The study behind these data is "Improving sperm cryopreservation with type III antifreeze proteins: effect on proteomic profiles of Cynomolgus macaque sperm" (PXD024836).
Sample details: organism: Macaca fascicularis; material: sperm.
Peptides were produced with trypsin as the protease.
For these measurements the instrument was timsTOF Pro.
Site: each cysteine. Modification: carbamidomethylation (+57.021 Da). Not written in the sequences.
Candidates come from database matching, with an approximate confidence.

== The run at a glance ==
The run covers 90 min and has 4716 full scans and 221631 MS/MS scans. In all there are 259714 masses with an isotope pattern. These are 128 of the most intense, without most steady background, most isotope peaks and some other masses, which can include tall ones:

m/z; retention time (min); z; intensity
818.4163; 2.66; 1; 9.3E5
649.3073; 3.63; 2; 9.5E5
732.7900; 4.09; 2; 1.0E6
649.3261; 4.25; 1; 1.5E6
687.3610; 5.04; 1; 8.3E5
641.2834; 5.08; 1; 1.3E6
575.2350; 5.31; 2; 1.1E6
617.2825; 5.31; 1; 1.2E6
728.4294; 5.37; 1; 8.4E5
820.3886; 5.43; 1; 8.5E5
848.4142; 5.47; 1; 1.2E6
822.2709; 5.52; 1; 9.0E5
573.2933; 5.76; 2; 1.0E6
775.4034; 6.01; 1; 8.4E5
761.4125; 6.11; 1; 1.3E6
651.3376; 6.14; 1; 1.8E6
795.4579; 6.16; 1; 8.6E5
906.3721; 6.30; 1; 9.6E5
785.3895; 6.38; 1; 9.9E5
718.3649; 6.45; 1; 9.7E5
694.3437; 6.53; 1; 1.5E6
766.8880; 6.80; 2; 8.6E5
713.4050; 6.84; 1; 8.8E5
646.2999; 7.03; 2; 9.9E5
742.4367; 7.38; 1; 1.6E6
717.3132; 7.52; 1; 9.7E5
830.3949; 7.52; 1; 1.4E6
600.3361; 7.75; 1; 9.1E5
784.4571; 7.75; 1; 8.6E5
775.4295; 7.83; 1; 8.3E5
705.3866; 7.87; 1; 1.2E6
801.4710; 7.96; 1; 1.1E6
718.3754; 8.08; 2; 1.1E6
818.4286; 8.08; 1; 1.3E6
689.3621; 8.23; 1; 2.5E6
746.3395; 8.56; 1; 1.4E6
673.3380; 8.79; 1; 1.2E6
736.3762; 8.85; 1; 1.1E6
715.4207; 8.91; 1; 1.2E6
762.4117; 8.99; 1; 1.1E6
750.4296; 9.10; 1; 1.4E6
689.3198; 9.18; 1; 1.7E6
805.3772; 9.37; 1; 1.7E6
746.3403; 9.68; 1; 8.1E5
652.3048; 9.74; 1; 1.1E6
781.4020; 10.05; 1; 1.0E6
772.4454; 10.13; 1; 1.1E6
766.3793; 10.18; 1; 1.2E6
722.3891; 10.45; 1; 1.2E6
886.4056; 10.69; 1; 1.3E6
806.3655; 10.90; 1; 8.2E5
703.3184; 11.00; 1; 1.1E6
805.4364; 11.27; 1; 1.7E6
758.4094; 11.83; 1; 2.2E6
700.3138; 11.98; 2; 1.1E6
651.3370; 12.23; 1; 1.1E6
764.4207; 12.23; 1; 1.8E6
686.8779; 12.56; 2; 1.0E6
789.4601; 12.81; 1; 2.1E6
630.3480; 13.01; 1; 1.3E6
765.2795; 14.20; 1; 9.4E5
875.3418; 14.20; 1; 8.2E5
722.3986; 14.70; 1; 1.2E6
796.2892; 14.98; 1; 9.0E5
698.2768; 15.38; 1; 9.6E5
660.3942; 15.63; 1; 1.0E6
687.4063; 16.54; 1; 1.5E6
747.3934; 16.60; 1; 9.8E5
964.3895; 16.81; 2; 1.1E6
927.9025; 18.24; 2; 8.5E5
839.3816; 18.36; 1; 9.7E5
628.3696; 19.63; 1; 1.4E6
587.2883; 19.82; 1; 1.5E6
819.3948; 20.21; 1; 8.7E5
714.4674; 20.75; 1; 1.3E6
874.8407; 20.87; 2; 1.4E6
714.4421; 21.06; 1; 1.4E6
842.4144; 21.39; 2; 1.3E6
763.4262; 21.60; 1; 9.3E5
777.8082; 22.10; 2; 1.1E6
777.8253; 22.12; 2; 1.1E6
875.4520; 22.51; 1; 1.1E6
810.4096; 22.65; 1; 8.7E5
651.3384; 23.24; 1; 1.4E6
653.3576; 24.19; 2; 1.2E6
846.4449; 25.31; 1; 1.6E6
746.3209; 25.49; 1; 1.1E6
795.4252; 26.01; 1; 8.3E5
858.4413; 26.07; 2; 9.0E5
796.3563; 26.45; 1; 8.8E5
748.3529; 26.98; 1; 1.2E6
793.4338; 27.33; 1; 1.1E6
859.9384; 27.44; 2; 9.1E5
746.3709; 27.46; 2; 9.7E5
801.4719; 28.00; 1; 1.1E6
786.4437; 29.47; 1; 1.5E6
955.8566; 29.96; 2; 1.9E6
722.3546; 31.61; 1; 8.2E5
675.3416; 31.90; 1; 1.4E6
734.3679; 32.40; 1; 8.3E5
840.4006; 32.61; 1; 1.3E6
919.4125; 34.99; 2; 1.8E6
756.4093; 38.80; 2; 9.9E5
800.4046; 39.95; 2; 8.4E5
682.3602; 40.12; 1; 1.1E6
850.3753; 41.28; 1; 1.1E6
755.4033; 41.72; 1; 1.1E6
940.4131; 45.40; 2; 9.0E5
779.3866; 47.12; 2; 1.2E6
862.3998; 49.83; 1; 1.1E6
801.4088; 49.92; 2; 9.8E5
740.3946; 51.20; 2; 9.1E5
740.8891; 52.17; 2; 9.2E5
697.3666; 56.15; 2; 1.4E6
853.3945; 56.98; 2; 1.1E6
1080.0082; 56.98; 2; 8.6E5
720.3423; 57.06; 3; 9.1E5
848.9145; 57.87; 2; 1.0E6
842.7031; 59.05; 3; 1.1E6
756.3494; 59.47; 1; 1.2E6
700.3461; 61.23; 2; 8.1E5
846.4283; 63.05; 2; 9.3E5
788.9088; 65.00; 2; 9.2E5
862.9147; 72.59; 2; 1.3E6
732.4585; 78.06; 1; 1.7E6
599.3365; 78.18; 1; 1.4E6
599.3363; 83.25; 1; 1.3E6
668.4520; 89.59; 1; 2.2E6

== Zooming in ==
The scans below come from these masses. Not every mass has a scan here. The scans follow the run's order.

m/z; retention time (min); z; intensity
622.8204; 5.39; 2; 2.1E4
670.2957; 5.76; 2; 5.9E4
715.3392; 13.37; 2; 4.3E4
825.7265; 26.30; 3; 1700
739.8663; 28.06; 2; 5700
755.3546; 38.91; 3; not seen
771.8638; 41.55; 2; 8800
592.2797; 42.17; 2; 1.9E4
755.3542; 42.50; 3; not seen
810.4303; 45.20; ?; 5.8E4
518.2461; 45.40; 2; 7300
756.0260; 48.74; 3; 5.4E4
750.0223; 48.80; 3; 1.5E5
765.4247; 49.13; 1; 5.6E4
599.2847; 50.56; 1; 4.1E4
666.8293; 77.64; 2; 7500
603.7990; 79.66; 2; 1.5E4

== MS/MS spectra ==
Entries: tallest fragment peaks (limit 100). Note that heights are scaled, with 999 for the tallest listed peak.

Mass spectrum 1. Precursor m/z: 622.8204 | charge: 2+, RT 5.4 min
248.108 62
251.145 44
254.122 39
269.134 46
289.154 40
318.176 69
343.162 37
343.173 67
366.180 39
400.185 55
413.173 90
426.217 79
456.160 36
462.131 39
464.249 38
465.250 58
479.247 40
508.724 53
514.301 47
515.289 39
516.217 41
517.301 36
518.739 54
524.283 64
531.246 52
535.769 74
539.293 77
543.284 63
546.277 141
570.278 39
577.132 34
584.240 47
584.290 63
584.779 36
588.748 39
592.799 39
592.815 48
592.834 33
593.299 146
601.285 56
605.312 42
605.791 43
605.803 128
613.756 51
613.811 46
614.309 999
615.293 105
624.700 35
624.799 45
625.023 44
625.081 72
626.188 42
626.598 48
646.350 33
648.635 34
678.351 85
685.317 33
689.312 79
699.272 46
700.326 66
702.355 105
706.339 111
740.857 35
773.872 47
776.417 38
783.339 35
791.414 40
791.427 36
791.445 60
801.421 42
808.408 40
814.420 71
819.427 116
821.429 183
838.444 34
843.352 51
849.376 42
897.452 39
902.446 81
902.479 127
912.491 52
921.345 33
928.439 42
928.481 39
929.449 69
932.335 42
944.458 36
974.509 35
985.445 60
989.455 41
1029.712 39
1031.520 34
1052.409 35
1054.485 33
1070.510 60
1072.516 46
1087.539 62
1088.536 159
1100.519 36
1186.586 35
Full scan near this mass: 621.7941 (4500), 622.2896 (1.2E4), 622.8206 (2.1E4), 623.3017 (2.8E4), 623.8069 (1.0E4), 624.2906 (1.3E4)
Interpretation: RGESIYLHNR
Confidence: very strong, 99%
Peaks accounted for: 289.154 (y2), 343.173 (b3), 413.173 (b4-NH3), 426.217 (y3), 515.289 (a5), 535.769 (b9^2+), 539.293 (y4), 543.284 (b5), 613.811 (precursor-H2O^2+), 614.309 (precursor-NH3^2+), 678.351 (a6), 689.312 (b6-NH3), 702.355 (y5), 706.339 (b6), 801.421 (b7-H2O), 819.427 (b7), 902.479 (y7), 1031.520 (y8), 1088.536 (y9)

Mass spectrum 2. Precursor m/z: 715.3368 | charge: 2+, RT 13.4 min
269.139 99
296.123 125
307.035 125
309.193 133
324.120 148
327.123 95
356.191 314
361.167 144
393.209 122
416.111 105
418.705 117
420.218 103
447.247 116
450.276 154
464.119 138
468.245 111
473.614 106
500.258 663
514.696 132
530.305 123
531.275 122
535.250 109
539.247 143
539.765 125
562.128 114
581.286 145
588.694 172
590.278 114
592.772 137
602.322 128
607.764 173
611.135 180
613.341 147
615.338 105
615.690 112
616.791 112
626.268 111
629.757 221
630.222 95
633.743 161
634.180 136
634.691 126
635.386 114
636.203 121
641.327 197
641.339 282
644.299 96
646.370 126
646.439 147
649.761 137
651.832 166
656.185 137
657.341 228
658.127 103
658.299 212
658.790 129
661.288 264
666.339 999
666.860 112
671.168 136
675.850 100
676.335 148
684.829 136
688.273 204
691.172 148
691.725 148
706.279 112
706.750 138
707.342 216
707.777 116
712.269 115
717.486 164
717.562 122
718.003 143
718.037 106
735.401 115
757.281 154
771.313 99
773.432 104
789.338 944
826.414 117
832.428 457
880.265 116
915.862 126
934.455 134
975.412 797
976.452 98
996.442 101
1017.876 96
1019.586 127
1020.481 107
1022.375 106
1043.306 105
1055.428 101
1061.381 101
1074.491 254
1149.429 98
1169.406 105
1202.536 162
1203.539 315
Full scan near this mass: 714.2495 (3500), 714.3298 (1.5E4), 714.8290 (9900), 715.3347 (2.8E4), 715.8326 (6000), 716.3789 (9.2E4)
Interpretation: INQVWQNENER
Confidence: very strong, 99%
Peaks accounted for: 356.191 (b3), 592.772 (y9-H2O^2+), 613.341 (a5), 641.339 (b5), 658.790 (y10^2+), 661.288 (y5), 789.338 (y6), 975.412 (y7), 1074.491 (y8), 1202.536 (y9)

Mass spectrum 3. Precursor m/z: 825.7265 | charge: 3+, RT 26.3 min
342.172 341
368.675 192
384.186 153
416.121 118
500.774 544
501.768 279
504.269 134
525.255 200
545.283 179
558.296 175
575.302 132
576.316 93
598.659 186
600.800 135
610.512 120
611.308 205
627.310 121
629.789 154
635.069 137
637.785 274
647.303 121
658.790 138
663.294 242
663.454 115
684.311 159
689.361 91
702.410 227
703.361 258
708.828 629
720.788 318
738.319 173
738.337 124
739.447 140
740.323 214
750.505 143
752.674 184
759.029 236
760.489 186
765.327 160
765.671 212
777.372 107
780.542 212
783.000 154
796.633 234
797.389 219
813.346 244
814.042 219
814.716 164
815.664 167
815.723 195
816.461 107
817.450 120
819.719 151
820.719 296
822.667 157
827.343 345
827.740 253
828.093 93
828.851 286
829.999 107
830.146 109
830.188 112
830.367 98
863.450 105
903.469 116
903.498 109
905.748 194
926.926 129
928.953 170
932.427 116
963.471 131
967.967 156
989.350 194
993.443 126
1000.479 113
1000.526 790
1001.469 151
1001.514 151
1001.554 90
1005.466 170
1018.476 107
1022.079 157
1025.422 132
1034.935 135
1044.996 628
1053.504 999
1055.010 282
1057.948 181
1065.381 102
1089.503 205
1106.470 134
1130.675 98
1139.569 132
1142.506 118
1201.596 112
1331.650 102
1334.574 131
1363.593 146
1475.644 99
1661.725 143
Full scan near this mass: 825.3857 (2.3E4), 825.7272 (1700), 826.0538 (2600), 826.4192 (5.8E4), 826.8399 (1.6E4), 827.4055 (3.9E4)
Interpretation: SGGPAPGAGHVQEESNPSLQALESR
Confidence: strong, 90%
Peaks accounted for: 500.774 (y9^2+), 504.269 (y4), 558.296 (y5-NH3), 575.302 (y5), 637.785 (b14^2+), 703.361 (y6), 738.337 (b16^2+), 816.461 (y7), 819.719 (precursor-H2O^3+), 830.367 (b18^2+), 903.498 (y8), 932.427 (y17-NH3^2+), 967.967 (y18-NH3^2+), 1000.526 (y9), 1044.996 (y20-NH3^2+), 1053.504 (y20^2+), 1142.506 (b24-NH3^2+), 1201.596 (y11), 1475.644 (b16)

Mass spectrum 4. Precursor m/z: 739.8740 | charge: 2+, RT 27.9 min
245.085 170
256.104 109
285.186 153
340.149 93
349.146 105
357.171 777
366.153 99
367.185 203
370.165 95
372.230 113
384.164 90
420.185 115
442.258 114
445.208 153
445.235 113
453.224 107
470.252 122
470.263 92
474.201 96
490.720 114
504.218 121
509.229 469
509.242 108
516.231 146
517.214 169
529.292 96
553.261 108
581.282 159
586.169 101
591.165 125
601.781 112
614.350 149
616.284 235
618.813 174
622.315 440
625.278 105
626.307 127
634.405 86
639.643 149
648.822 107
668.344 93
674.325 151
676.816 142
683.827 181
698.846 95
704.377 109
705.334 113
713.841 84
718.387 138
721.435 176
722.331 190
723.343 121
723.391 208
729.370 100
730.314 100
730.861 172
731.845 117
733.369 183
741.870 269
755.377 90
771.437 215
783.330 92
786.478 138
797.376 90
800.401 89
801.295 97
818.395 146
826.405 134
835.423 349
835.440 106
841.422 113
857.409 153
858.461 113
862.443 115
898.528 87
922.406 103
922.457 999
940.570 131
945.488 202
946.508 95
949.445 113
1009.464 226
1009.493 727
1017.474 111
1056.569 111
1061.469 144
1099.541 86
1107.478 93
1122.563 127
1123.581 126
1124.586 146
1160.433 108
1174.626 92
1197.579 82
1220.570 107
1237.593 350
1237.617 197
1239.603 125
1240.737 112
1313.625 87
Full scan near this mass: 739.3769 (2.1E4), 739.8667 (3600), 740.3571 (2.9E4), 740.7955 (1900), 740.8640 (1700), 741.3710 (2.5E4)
Interpretation: LQDLSSNVLM[+15.9949]TNK
Confidence: very strong, 99%
Peaks accounted for: 340.149 (b3-NH3), 357.171 (b3), 445.235 (y4-CH4SO), 453.224 (y8-NH3^2+), 470.263 (b4), 509.242 (y4), 622.315 (y5), 626.307 (b6-H2O), 674.325 (y12-H2O^2+), 704.377 (y6-NH3), 730.861 (precursor-H2O^2+), 818.395 (y7-NH3), 835.440 (y7), 858.461 (y8-CH4SO), 922.457 (y8), 1009.493 (y9), 1099.541 (b10-H2O), 1122.563 (y10), 1220.570 (y11-NH3), 1237.617 (y11)

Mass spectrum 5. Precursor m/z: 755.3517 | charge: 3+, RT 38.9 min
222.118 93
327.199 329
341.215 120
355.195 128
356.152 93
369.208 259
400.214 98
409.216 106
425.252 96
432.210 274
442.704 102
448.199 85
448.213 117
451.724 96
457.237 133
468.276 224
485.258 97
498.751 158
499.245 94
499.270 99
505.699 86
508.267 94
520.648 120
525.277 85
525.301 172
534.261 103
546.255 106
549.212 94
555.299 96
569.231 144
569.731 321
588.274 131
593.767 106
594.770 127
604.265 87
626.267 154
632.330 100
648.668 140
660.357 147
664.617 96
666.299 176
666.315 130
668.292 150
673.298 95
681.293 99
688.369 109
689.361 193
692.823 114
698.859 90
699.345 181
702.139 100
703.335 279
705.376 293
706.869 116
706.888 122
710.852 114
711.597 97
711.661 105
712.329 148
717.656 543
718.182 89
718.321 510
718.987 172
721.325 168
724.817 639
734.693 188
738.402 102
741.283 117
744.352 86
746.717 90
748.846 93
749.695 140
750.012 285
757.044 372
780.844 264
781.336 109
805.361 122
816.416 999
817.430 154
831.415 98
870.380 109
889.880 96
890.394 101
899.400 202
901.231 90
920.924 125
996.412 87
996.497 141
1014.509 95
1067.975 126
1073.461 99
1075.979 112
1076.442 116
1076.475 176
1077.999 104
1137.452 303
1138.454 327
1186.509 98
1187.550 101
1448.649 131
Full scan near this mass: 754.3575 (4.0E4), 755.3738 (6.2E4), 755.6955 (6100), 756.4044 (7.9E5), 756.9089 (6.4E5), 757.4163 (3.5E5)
Interpretation: IPSAVGYQPTLAT[-18.0106]DM[+15.9949]GTMQER
Confidence: very weak, 20%
Not ruled out: IPSAVGYQPTLATD[-18.0106]M[+15.9949]GTMQER, very weak, 15%
Peaks accounted for under the best match: 341.215 (a4), 355.195 (PSAV internal), 369.208 (b4), 432.210 (y3), 448.213 (VGYQ internal), 468.276 (b5), 525.301 (b6), 569.231 (y10^2+), 688.369 (b7), 692.823 (y13-CH4SO^2+), 717.656 (y20^3+), 721.325 (y6), 724.817 (y13^2+), 749.695 (precursor-NH3^3+), 816.416 (b8), 870.380 (y15^2+), 889.880 (y16-H2O^2+), 890.394 (y16-NH3^2+), 996.497 (b10-H2O), 1014.509 (b10), 1073.461 (y10-CH4SO), 1075.979 (y20^2+), 1076.475 (y20^2+ isotope), 1137.452 (y10), 1138.454 (y10 isotope), 1448.649 (y13)

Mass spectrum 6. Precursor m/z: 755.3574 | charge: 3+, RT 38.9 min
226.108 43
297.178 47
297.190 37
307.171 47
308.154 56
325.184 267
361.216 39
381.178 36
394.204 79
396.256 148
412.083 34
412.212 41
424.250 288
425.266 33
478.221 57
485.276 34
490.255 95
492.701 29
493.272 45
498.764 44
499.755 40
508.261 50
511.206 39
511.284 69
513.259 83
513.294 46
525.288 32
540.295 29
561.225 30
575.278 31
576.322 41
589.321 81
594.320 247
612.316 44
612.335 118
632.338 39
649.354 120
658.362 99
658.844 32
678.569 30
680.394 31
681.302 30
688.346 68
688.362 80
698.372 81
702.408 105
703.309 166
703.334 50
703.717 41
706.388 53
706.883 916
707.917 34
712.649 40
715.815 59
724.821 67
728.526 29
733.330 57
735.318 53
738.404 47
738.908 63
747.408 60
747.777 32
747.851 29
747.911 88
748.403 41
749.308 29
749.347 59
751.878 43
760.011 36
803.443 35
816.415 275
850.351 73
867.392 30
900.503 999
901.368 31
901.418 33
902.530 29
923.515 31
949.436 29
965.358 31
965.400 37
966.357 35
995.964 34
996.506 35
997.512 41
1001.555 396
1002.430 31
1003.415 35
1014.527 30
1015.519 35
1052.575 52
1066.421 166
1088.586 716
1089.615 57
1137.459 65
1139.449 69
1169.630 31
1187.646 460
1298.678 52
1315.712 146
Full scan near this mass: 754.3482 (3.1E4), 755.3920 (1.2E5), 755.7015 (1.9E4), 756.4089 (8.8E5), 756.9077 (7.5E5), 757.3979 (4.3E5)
Interpretation: IPSAVGYQPTLATDM[+15.9949]GT[-18.0106]MQER
Confidence: very weak, 25%
Not ruled out: IPSAVGYQPTLATDM[+15.9949]GTMQE[-18.0106]R, very weak, 10%
Peaks accounted for under the best match: 688.362 (b7), 703.309 (y6), 715.815 (y13-H2O^2+), 724.821 (y13^2+), 749.347 (precursor-H2O^3+), 816.415 (b8), 850.351 (y7), 965.400 (y8), 996.506 (b10-H2O), 997.512 (b10-NH3), 1002.430 (y9-CH4SO), 1014.527 (b10), 1066.421 (y9), 1137.459 (y10)

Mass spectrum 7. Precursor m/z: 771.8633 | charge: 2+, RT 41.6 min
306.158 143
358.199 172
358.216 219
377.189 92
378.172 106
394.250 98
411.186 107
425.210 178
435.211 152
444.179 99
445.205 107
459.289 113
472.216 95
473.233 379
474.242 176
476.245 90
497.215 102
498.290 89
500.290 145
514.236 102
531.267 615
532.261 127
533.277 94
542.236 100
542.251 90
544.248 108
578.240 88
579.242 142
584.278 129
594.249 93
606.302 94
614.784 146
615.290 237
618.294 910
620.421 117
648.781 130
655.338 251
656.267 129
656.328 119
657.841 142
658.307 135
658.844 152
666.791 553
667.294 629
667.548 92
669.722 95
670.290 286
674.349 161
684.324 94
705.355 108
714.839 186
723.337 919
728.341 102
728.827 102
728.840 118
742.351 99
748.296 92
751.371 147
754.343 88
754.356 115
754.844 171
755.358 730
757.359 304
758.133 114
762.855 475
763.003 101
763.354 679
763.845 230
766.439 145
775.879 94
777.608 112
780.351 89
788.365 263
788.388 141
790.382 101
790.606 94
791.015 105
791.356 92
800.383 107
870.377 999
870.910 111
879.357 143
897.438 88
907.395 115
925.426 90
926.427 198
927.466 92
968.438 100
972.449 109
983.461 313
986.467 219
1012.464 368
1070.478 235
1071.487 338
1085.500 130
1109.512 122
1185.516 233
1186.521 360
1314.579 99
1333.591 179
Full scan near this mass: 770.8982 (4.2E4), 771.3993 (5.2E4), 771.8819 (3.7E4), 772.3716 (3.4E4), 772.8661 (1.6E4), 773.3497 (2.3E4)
Interpretation: PLFDSLDHSPQMR
Confidence: very strong, 99%
Peaks accounted for: 306.158 (y2), 473.233 (b4), 514.236 (y4-NH3), 531.267 (y4), 542.251 (b5-H2O), 618.294 (y5), 655.338 (b6-H2O), 666.791 (y11^2+), 667.294 (y11^2+ isotope), 723.337 (y12^2+), 755.358 (y6), 762.855 (precursor-H2O^2+), 763.354 (precursor-NH3^2+), 788.365 (b7), 870.377 (y7), 897.438 (a8), 925.426 (b8), 983.461 (y8), 1012.464 (b9), 1070.478 (y9), 1109.512 (b10), 1185.516 (y10), 1314.579 (y11-H2O)

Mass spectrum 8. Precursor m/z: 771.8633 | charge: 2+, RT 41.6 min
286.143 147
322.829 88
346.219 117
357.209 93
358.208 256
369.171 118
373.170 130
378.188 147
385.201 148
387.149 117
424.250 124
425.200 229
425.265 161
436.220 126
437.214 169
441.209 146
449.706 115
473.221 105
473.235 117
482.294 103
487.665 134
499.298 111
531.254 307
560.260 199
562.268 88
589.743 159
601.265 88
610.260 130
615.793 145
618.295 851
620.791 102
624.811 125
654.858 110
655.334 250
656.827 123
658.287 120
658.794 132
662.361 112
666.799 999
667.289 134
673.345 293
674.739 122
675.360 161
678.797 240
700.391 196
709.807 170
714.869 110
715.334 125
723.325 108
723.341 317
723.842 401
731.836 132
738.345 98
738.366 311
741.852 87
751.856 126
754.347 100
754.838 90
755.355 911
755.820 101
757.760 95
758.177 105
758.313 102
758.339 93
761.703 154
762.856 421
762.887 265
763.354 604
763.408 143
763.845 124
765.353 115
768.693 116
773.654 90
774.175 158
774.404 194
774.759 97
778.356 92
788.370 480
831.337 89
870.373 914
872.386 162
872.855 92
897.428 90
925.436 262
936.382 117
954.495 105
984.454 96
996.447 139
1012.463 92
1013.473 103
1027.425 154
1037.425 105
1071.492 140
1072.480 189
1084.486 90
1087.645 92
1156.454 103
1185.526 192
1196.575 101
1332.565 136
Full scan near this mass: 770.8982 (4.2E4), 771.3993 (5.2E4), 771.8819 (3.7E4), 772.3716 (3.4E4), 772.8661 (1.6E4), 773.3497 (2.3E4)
Same precursor as scan 7 and at about the same time. Shared peaks include scan 7's b8, b9, y5, y6, y7, y10, y11^2+ and y12^2+.
Interpretation: PLFDSLDHSPQMR
Confidence: very strong, 99%
Peaks accounted for: 358.208 (b3), 369.171 (y6-H2O^2+), 378.188 (y6^2+), 473.235 (b4), 560.260 (b5), 601.265 (y5-NH3), 618.295 (y5), 655.334 (b6-H2O), 658.287 (y11-NH3^2+), 658.794 (y11-NH3^2+ isotope), 666.799 (y11^2+), 673.345 (b6), 723.341 (y12^2+), 723.842 (y12^2+ isotope), 738.345 (y6-NH3), 755.355 (y6), 762.856 (precursor-H2O^2+), 763.354 (precursor-NH3^2+), 788.370 (b7), 870.373 (y7), 925.436 (b8), 1012.463 (b9), 1013.473 (b9 isotope), 1185.526 (y10), 1332.565 (y11)

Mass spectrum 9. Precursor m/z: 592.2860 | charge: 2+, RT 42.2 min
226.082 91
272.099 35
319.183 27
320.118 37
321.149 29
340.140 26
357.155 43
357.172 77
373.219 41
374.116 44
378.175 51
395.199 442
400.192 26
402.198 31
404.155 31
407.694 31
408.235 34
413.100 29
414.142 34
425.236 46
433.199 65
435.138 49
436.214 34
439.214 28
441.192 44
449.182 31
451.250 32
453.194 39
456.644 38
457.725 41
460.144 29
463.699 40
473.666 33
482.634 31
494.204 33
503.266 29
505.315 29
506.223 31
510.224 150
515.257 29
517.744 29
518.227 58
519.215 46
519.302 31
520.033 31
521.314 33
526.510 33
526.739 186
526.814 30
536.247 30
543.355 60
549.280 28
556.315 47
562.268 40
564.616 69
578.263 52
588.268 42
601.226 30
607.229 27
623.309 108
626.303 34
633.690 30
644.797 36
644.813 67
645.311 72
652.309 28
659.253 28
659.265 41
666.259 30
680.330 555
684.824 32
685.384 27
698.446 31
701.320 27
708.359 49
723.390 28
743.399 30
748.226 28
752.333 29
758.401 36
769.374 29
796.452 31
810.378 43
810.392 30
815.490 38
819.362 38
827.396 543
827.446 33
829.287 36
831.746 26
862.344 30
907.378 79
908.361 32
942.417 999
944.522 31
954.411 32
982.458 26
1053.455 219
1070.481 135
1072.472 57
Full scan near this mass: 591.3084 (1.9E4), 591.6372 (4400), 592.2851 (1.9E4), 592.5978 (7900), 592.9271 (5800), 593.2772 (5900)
Interpretation: LQDFGLDGYR
Confidence: very strong, 99%
Peaks accounted for: 320.118 (DFG internal), 321.149 (y2-NH3), 357.172 (b3), 378.175 (y3-NH3), 395.199 (y3), 510.224 (y4), 526.739 (y9-H2O^2+), 623.309 (y5), 680.330 (y6), 810.378 (y7-NH3), 827.396 (y7), 942.417 (y8), 1053.455 (y9-NH3), 1070.481 (y9)

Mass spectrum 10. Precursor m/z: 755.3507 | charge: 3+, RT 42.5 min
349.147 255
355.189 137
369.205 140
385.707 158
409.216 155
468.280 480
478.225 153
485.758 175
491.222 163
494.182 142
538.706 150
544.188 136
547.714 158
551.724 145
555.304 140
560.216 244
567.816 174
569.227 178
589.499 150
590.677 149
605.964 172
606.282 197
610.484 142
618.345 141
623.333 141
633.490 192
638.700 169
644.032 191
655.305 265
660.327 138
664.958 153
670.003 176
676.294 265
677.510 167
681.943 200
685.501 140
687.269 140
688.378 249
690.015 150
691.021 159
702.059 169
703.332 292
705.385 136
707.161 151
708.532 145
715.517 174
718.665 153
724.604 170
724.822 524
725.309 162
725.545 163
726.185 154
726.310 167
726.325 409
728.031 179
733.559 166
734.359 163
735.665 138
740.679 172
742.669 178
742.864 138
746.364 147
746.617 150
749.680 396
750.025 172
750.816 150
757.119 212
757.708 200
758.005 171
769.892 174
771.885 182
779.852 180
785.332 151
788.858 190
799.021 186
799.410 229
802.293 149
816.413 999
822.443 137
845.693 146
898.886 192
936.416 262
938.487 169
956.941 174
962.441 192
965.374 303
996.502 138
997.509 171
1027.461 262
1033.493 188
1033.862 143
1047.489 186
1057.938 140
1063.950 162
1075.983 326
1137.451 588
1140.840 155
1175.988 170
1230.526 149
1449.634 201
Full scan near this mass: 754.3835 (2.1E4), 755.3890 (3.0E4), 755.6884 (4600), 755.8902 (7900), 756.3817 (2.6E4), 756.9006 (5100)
Interpretation: IPSAVGYQPTLATDMGT[-18.0106]M[+15.9949]QER
Confidence: very weak, 10%
Not ruled out: IPSAVGYQPTLATDM[+15.9949]GTMQE[-18.0106]R, very weak, 10%; IPSAVGYQPTLATD[-18.0106]MGTM[+15.9949]QER, very weak, 10%; IPSAVGYQPTLATDMGTM[+15.9949]QE[-18.0106]R, very weak, 5%
Peaks accounted for under the best match: 349.147 (GYQ internal), 369.205 (b4), 468.280 (b5), 560.216 (y10-H2O^2+), 569.227 (y10^2+), 655.305 (y6-CH4SO), 676.294 (y12^2+), 724.822 (y13^2+), 749.680 (precursor-NH3^3+), 779.852 (y14-H2O^2+), 788.858 (y14^2+), 816.413 (b8), 898.886 (y16^2+), 965.374 (y8), 996.502 (b10-H2O), 997.509 (b10-NH3), 1027.461 (y19^2+), 1075.983 (y20^2+), 1137.451 (y10)

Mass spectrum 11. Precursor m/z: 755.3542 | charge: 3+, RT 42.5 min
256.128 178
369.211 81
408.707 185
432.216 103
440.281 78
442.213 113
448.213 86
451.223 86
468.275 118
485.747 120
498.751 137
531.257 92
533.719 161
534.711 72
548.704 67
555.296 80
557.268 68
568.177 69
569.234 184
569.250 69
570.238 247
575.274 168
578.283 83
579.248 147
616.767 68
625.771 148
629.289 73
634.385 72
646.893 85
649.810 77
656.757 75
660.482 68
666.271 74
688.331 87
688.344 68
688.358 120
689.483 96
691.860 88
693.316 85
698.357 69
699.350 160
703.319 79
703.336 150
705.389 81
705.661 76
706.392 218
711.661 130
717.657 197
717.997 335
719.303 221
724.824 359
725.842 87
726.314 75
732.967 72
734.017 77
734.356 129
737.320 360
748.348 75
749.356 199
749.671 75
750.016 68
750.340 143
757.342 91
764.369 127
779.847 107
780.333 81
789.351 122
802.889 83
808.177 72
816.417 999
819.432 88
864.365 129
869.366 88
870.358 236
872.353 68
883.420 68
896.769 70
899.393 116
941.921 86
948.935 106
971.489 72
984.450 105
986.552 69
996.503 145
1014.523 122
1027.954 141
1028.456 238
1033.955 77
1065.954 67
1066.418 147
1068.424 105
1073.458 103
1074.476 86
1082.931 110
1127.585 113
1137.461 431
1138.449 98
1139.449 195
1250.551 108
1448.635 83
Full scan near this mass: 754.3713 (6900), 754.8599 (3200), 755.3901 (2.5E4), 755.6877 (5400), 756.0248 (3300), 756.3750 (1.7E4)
Interpretation: IPSAVGYQPTLAT[-18.0106]DMGTM[+15.9949]QER
Confidence: weak, 50%
Not ruled out: IPSAVGYQPTLATD[-18.0106]MGTM[+15.9949]QER, very weak, 35%
Peaks accounted for under the best match: 256.128 (PSA internal), 369.211 (b4), 432.216 (y3), 440.281 (a5), 448.213 (VGYQ internal), 468.275 (b5), 533.719 (y9^2+), 569.234 (y10^2+), 575.274 (PSAVGY internal), 579.248 (y4), 616.767 (y11-H2O^2+), 625.771 (y11^2+), 688.358 (b7), 717.657 (y20^3+), 717.997 (y20^3+ isotope), 719.303 (y6-H2O), 724.824 (y13^2+), 734.017 (precursor-CH4SO^3+), 734.356 (precursor-CH4SO^3+ isotope), 737.320 (y6), 749.356 (precursor-H2O^3+), 749.671 (precursor-NH3^3+), 779.847 (y14-H2O^2+), 780.333 (y14-NH3^2+), 816.417 (b8), 996.503 (b10-H2O), 1014.523 (b10), 1066.418 (y9), 1073.458 (y10-CH4SO), 1127.585 (b11), 1137.461 (y10), 1250.551 (y11), 1448.635 (y13)

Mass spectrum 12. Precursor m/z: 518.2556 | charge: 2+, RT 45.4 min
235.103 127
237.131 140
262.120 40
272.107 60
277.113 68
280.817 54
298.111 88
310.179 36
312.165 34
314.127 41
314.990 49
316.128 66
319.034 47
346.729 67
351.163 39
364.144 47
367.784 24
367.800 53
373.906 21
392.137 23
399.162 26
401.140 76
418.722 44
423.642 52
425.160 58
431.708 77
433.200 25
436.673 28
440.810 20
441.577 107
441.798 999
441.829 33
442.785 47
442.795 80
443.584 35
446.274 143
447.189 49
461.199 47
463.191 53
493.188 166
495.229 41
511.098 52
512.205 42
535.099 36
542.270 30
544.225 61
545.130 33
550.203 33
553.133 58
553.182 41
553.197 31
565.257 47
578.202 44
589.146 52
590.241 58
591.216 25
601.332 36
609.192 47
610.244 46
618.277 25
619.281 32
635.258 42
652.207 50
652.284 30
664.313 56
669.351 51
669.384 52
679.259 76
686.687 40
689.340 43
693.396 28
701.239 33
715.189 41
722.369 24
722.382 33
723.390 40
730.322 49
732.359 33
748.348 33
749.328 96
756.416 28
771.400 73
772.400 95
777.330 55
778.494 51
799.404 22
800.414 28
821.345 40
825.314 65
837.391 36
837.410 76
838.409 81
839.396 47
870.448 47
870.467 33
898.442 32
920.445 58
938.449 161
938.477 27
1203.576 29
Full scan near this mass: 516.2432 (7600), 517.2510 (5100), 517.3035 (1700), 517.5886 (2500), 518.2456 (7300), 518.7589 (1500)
Interpretation: PTDFEWLK
Confidence: moderate, 80%
Peaks accounted for: 314.127 (b3), 446.274 (y3), 461.199 (b4), 590.241 (b5), 722.382 (y5), 837.410 (y6), 838.409 (y6 isotope), 920.445 (y7-H2O), 938.449 (y7)

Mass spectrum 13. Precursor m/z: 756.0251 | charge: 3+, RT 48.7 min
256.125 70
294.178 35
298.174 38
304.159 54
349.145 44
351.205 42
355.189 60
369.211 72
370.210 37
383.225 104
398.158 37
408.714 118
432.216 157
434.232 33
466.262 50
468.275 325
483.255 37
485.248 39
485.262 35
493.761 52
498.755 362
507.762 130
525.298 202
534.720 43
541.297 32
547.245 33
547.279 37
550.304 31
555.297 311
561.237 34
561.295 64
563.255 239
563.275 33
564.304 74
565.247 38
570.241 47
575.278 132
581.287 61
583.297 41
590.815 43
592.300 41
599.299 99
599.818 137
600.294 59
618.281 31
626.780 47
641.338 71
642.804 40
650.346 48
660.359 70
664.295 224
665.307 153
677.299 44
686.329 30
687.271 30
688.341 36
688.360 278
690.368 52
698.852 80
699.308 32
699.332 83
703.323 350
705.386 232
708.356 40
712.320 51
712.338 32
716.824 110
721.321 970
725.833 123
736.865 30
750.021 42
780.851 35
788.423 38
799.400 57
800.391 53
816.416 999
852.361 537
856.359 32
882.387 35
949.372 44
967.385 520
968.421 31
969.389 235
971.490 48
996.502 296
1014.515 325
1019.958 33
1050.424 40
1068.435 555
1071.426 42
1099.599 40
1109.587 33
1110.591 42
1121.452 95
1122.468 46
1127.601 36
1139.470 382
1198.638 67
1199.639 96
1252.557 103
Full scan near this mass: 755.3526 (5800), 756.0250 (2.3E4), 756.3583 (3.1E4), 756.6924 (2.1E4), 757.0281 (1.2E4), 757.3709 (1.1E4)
Interpretation: IPSAVGYQPTLATDMGTMQER
Confidence: very strong, 99%
Peaks accounted for: 256.125 (PSA internal), 298.174 (b3), 304.159 (y2), 349.145 (GYQ internal), 369.211 (b4), 383.225 (PTLA internal), 432.216 (y3), 468.275 (b5), 525.298 (b6), 534.720 (y9^2+), 561.237 (y10-H2O^2+), 563.255 (y4), 570.241 (y10^2+), 575.278 (PSAVGY internal), 599.299 (PTLATD internal), 626.780 (y11^2+), 664.295 (y5), 677.299 (y12^2+), 688.360 (b7), 716.824 (y13-H2O^2+), 721.321 (y6), 725.833 (y13^2+), 750.021 (precursor-H2O^3+), 780.851 (y14-H2O^2+), 788.423 (a8), 816.416 (b8), 852.361 (y7), 949.372 (y8-H2O), 967.385 (y8), 996.502 (b10-H2O), 1014.515 (b10), 1019.958 (y19-NH3^2+), 1050.424 (y9-H2O), 1068.435 (y9), 1099.599 (a11), 1109.587 (b11-H2O), 1110.591 (b11-H2O isotope), 1121.452 (y10-H2O), 1127.601 (b11), 1139.470 (y10), 1198.638 (b12), 1199.639 (b12 isotope), 1252.557 (y11)

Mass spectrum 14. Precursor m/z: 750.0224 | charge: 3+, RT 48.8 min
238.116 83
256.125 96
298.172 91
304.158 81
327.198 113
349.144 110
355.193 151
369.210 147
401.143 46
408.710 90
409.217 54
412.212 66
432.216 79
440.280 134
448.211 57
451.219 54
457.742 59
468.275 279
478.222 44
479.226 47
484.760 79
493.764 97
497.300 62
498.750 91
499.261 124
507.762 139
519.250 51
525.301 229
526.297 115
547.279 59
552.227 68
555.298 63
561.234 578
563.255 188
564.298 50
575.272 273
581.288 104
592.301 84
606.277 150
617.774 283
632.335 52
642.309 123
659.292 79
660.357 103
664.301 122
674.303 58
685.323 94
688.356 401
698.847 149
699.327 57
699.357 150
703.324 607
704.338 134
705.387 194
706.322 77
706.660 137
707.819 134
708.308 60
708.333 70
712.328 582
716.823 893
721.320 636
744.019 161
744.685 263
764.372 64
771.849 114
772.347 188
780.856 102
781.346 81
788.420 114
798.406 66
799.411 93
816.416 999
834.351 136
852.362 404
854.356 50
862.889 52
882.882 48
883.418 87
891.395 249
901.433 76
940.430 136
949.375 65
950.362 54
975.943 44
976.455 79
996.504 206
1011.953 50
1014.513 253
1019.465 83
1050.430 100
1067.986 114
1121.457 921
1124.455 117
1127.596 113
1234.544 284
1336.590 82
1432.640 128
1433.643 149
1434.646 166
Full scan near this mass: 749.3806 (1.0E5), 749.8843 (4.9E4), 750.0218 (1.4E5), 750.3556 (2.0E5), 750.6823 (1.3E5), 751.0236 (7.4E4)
Compared with scan 13, this peptide measures about 18.01 Da lighter. Shared peaks include that scan's b10, b11, y2, y3, y4, y5, y6 and y7. Moved by the same mass, divided by the ion's charge: that scan's y9 to 1050.430, y10 to 1121.457, y10^2+ to 561.234, y11 to 1234.544, y11^2+ to 617.774.
Interpretation: IPSAVGYQPTLAT[-18.0106]DMGTMQER
Confidence: weak, 55%
Not ruled out: IPSAVGYQPTLATD[-18.0106]MGTMQER, very weak, 30%
Peaks accounted for under the best match: 238.116 (PSA-H2O internal), 256.125 (PSA internal), 298.172 (b3), 304.158 (y2), 355.193 (PSAV internal), 369.210 (b4), 401.143 (AT[-18.0106]DM internal), 412.212 (PSAVG internal), 432.216 (y3), 440.280 (a5), 448.211 (VGYQ internal), 468.275 (b5), 497.300 (a6), 525.301 (b6), 552.227 (y10-H2O^2+), 561.234 (y10^2+), 563.255 (y4), 575.272 (PSAVGY internal), 581.288 (PTLAT[-18.0106]D internal), 617.774 (y11^2+), 659.292 (y12-H2O^2+), 664.301 (y5), 688.356 (b7), 707.819 (y13-H2O^2+), 708.308 (y13-NH3^2+), 712.328 (y20^3+), 716.823 (y13^2+), 721.320 (y6), 744.019 (precursor-H2O^3+), 771.849 (y14-H2O^2+), 772.347 (y14-NH3^2+), 780.856 (y14^2+), 788.420 (a8), 798.406 (b8-H2O), 816.416 (b8), 834.351 (y7-H2O), 852.362 (y7), 940.430 (y17^2+), 949.375 (y8-H2O), 950.362 (y8-NH3), 975.943 (y18^2+), 996.504 (b10-H2O), 1014.513 (b10), 1019.465 (y19^2+), 1050.430 (y9), 1067.986 (y20^2+), 1121.457 (y10), 1127.596 (b11), 1234.544 (y11), 1432.640 (y13), 1433.643 (y13 isotope), 1434.646 (y13 2nd isotope)

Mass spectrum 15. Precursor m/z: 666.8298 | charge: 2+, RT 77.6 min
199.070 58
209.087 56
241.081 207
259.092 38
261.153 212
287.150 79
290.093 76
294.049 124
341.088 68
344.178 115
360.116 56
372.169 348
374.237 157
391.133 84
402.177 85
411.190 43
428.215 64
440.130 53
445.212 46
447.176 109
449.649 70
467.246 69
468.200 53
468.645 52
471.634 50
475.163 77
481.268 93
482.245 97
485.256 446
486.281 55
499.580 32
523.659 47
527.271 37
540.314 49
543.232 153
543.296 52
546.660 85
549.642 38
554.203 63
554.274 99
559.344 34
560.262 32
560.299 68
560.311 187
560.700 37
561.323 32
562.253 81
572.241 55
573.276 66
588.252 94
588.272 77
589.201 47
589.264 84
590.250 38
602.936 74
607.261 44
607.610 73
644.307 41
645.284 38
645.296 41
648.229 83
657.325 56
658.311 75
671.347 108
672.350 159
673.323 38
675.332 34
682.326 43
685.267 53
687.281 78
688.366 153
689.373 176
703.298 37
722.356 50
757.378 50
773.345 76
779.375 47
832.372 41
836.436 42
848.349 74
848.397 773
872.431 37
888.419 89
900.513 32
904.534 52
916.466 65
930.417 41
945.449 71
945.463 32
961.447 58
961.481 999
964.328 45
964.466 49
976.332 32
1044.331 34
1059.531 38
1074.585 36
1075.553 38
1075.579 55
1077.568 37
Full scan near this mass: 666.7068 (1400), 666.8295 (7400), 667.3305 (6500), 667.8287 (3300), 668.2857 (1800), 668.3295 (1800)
Interpretation: [+42.0106]-SEILCQWLNK
Confidence: very strong, 99%
Peaks accounted for: 241.081 (b2-H2O), 259.092 (b2), 261.153 (y2), 344.178 (a3), 372.169 (b3), 374.237 (y3), 402.177 (LCQ internal), 467.246 (b4-H2O), 485.256 (b4), 543.296 (y4-NH3), 560.311 (y4), 588.252 (LCQW internal), 645.296 (b5), 658.311 (precursor-NH3^2+), 671.347 (y5-NH3), 688.366 (y5), 773.345 (b6), 848.397 (y6), 961.481 (y7), 1074.585 (y8)

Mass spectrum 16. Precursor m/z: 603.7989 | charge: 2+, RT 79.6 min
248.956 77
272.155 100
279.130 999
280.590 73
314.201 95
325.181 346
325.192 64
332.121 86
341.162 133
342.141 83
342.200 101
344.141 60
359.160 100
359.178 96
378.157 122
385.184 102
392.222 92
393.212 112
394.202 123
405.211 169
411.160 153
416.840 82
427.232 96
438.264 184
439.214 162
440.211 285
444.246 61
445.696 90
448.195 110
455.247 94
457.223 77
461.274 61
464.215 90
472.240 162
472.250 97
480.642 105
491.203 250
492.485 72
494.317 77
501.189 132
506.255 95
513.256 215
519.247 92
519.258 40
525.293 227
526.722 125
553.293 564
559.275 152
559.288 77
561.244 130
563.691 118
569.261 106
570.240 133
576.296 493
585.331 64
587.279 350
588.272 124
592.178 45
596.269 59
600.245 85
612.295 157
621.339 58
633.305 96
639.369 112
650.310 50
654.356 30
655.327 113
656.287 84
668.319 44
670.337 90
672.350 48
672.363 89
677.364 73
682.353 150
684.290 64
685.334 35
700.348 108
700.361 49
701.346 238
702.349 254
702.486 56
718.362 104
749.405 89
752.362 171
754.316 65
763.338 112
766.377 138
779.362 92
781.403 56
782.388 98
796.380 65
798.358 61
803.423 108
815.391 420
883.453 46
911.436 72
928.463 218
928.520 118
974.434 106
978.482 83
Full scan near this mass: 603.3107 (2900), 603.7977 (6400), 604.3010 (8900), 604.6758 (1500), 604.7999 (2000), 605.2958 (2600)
Interpretation: LDLDFPNLPY
Confidence: very strong, 98%
Peaks accounted for: 279.130 (y2), 314.201 (a3), 342.200 (b3), 392.222 (y3), 439.214 (b4-H2O), 457.223 (b4), 506.255 (y4), 701.346 (b6), 798.358 (b7-NH3), 815.391 (b7), 911.436 (b8-NH3), 928.463 (b8), 978.482 (y8)

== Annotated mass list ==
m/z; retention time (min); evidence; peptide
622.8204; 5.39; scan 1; RGESIYLHNR
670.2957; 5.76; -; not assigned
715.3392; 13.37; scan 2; INQVWQNENER
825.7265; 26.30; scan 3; SGGPAPGAGHVQEESNPSLQALESR
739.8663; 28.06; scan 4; LQDLSSNVLM[+15.9949]TNK
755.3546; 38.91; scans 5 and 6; IPSAVGYQPTLATDM[+15.9949]GT[-18.0106]MQER (only a guess)
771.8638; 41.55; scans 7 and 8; PLFDSLDHSPQMR
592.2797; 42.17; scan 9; LQDFGLDGYR
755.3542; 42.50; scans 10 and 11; IPSAVGYQPTLAT[-18.0106]DMGTM[+15.9949]QER (site uncertain)
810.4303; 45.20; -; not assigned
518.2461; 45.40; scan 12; PTDFEWLK (uncertain)
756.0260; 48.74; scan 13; IPSAVGYQPTLATDMGTMQER
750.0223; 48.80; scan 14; IPSAVGYQPTLAT[-18.0106]DMGTMQER (site uncertain)
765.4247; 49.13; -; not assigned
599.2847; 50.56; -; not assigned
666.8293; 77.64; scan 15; [+42.0106]-SEILCQWLNK
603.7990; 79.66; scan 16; LDLDFPNLPY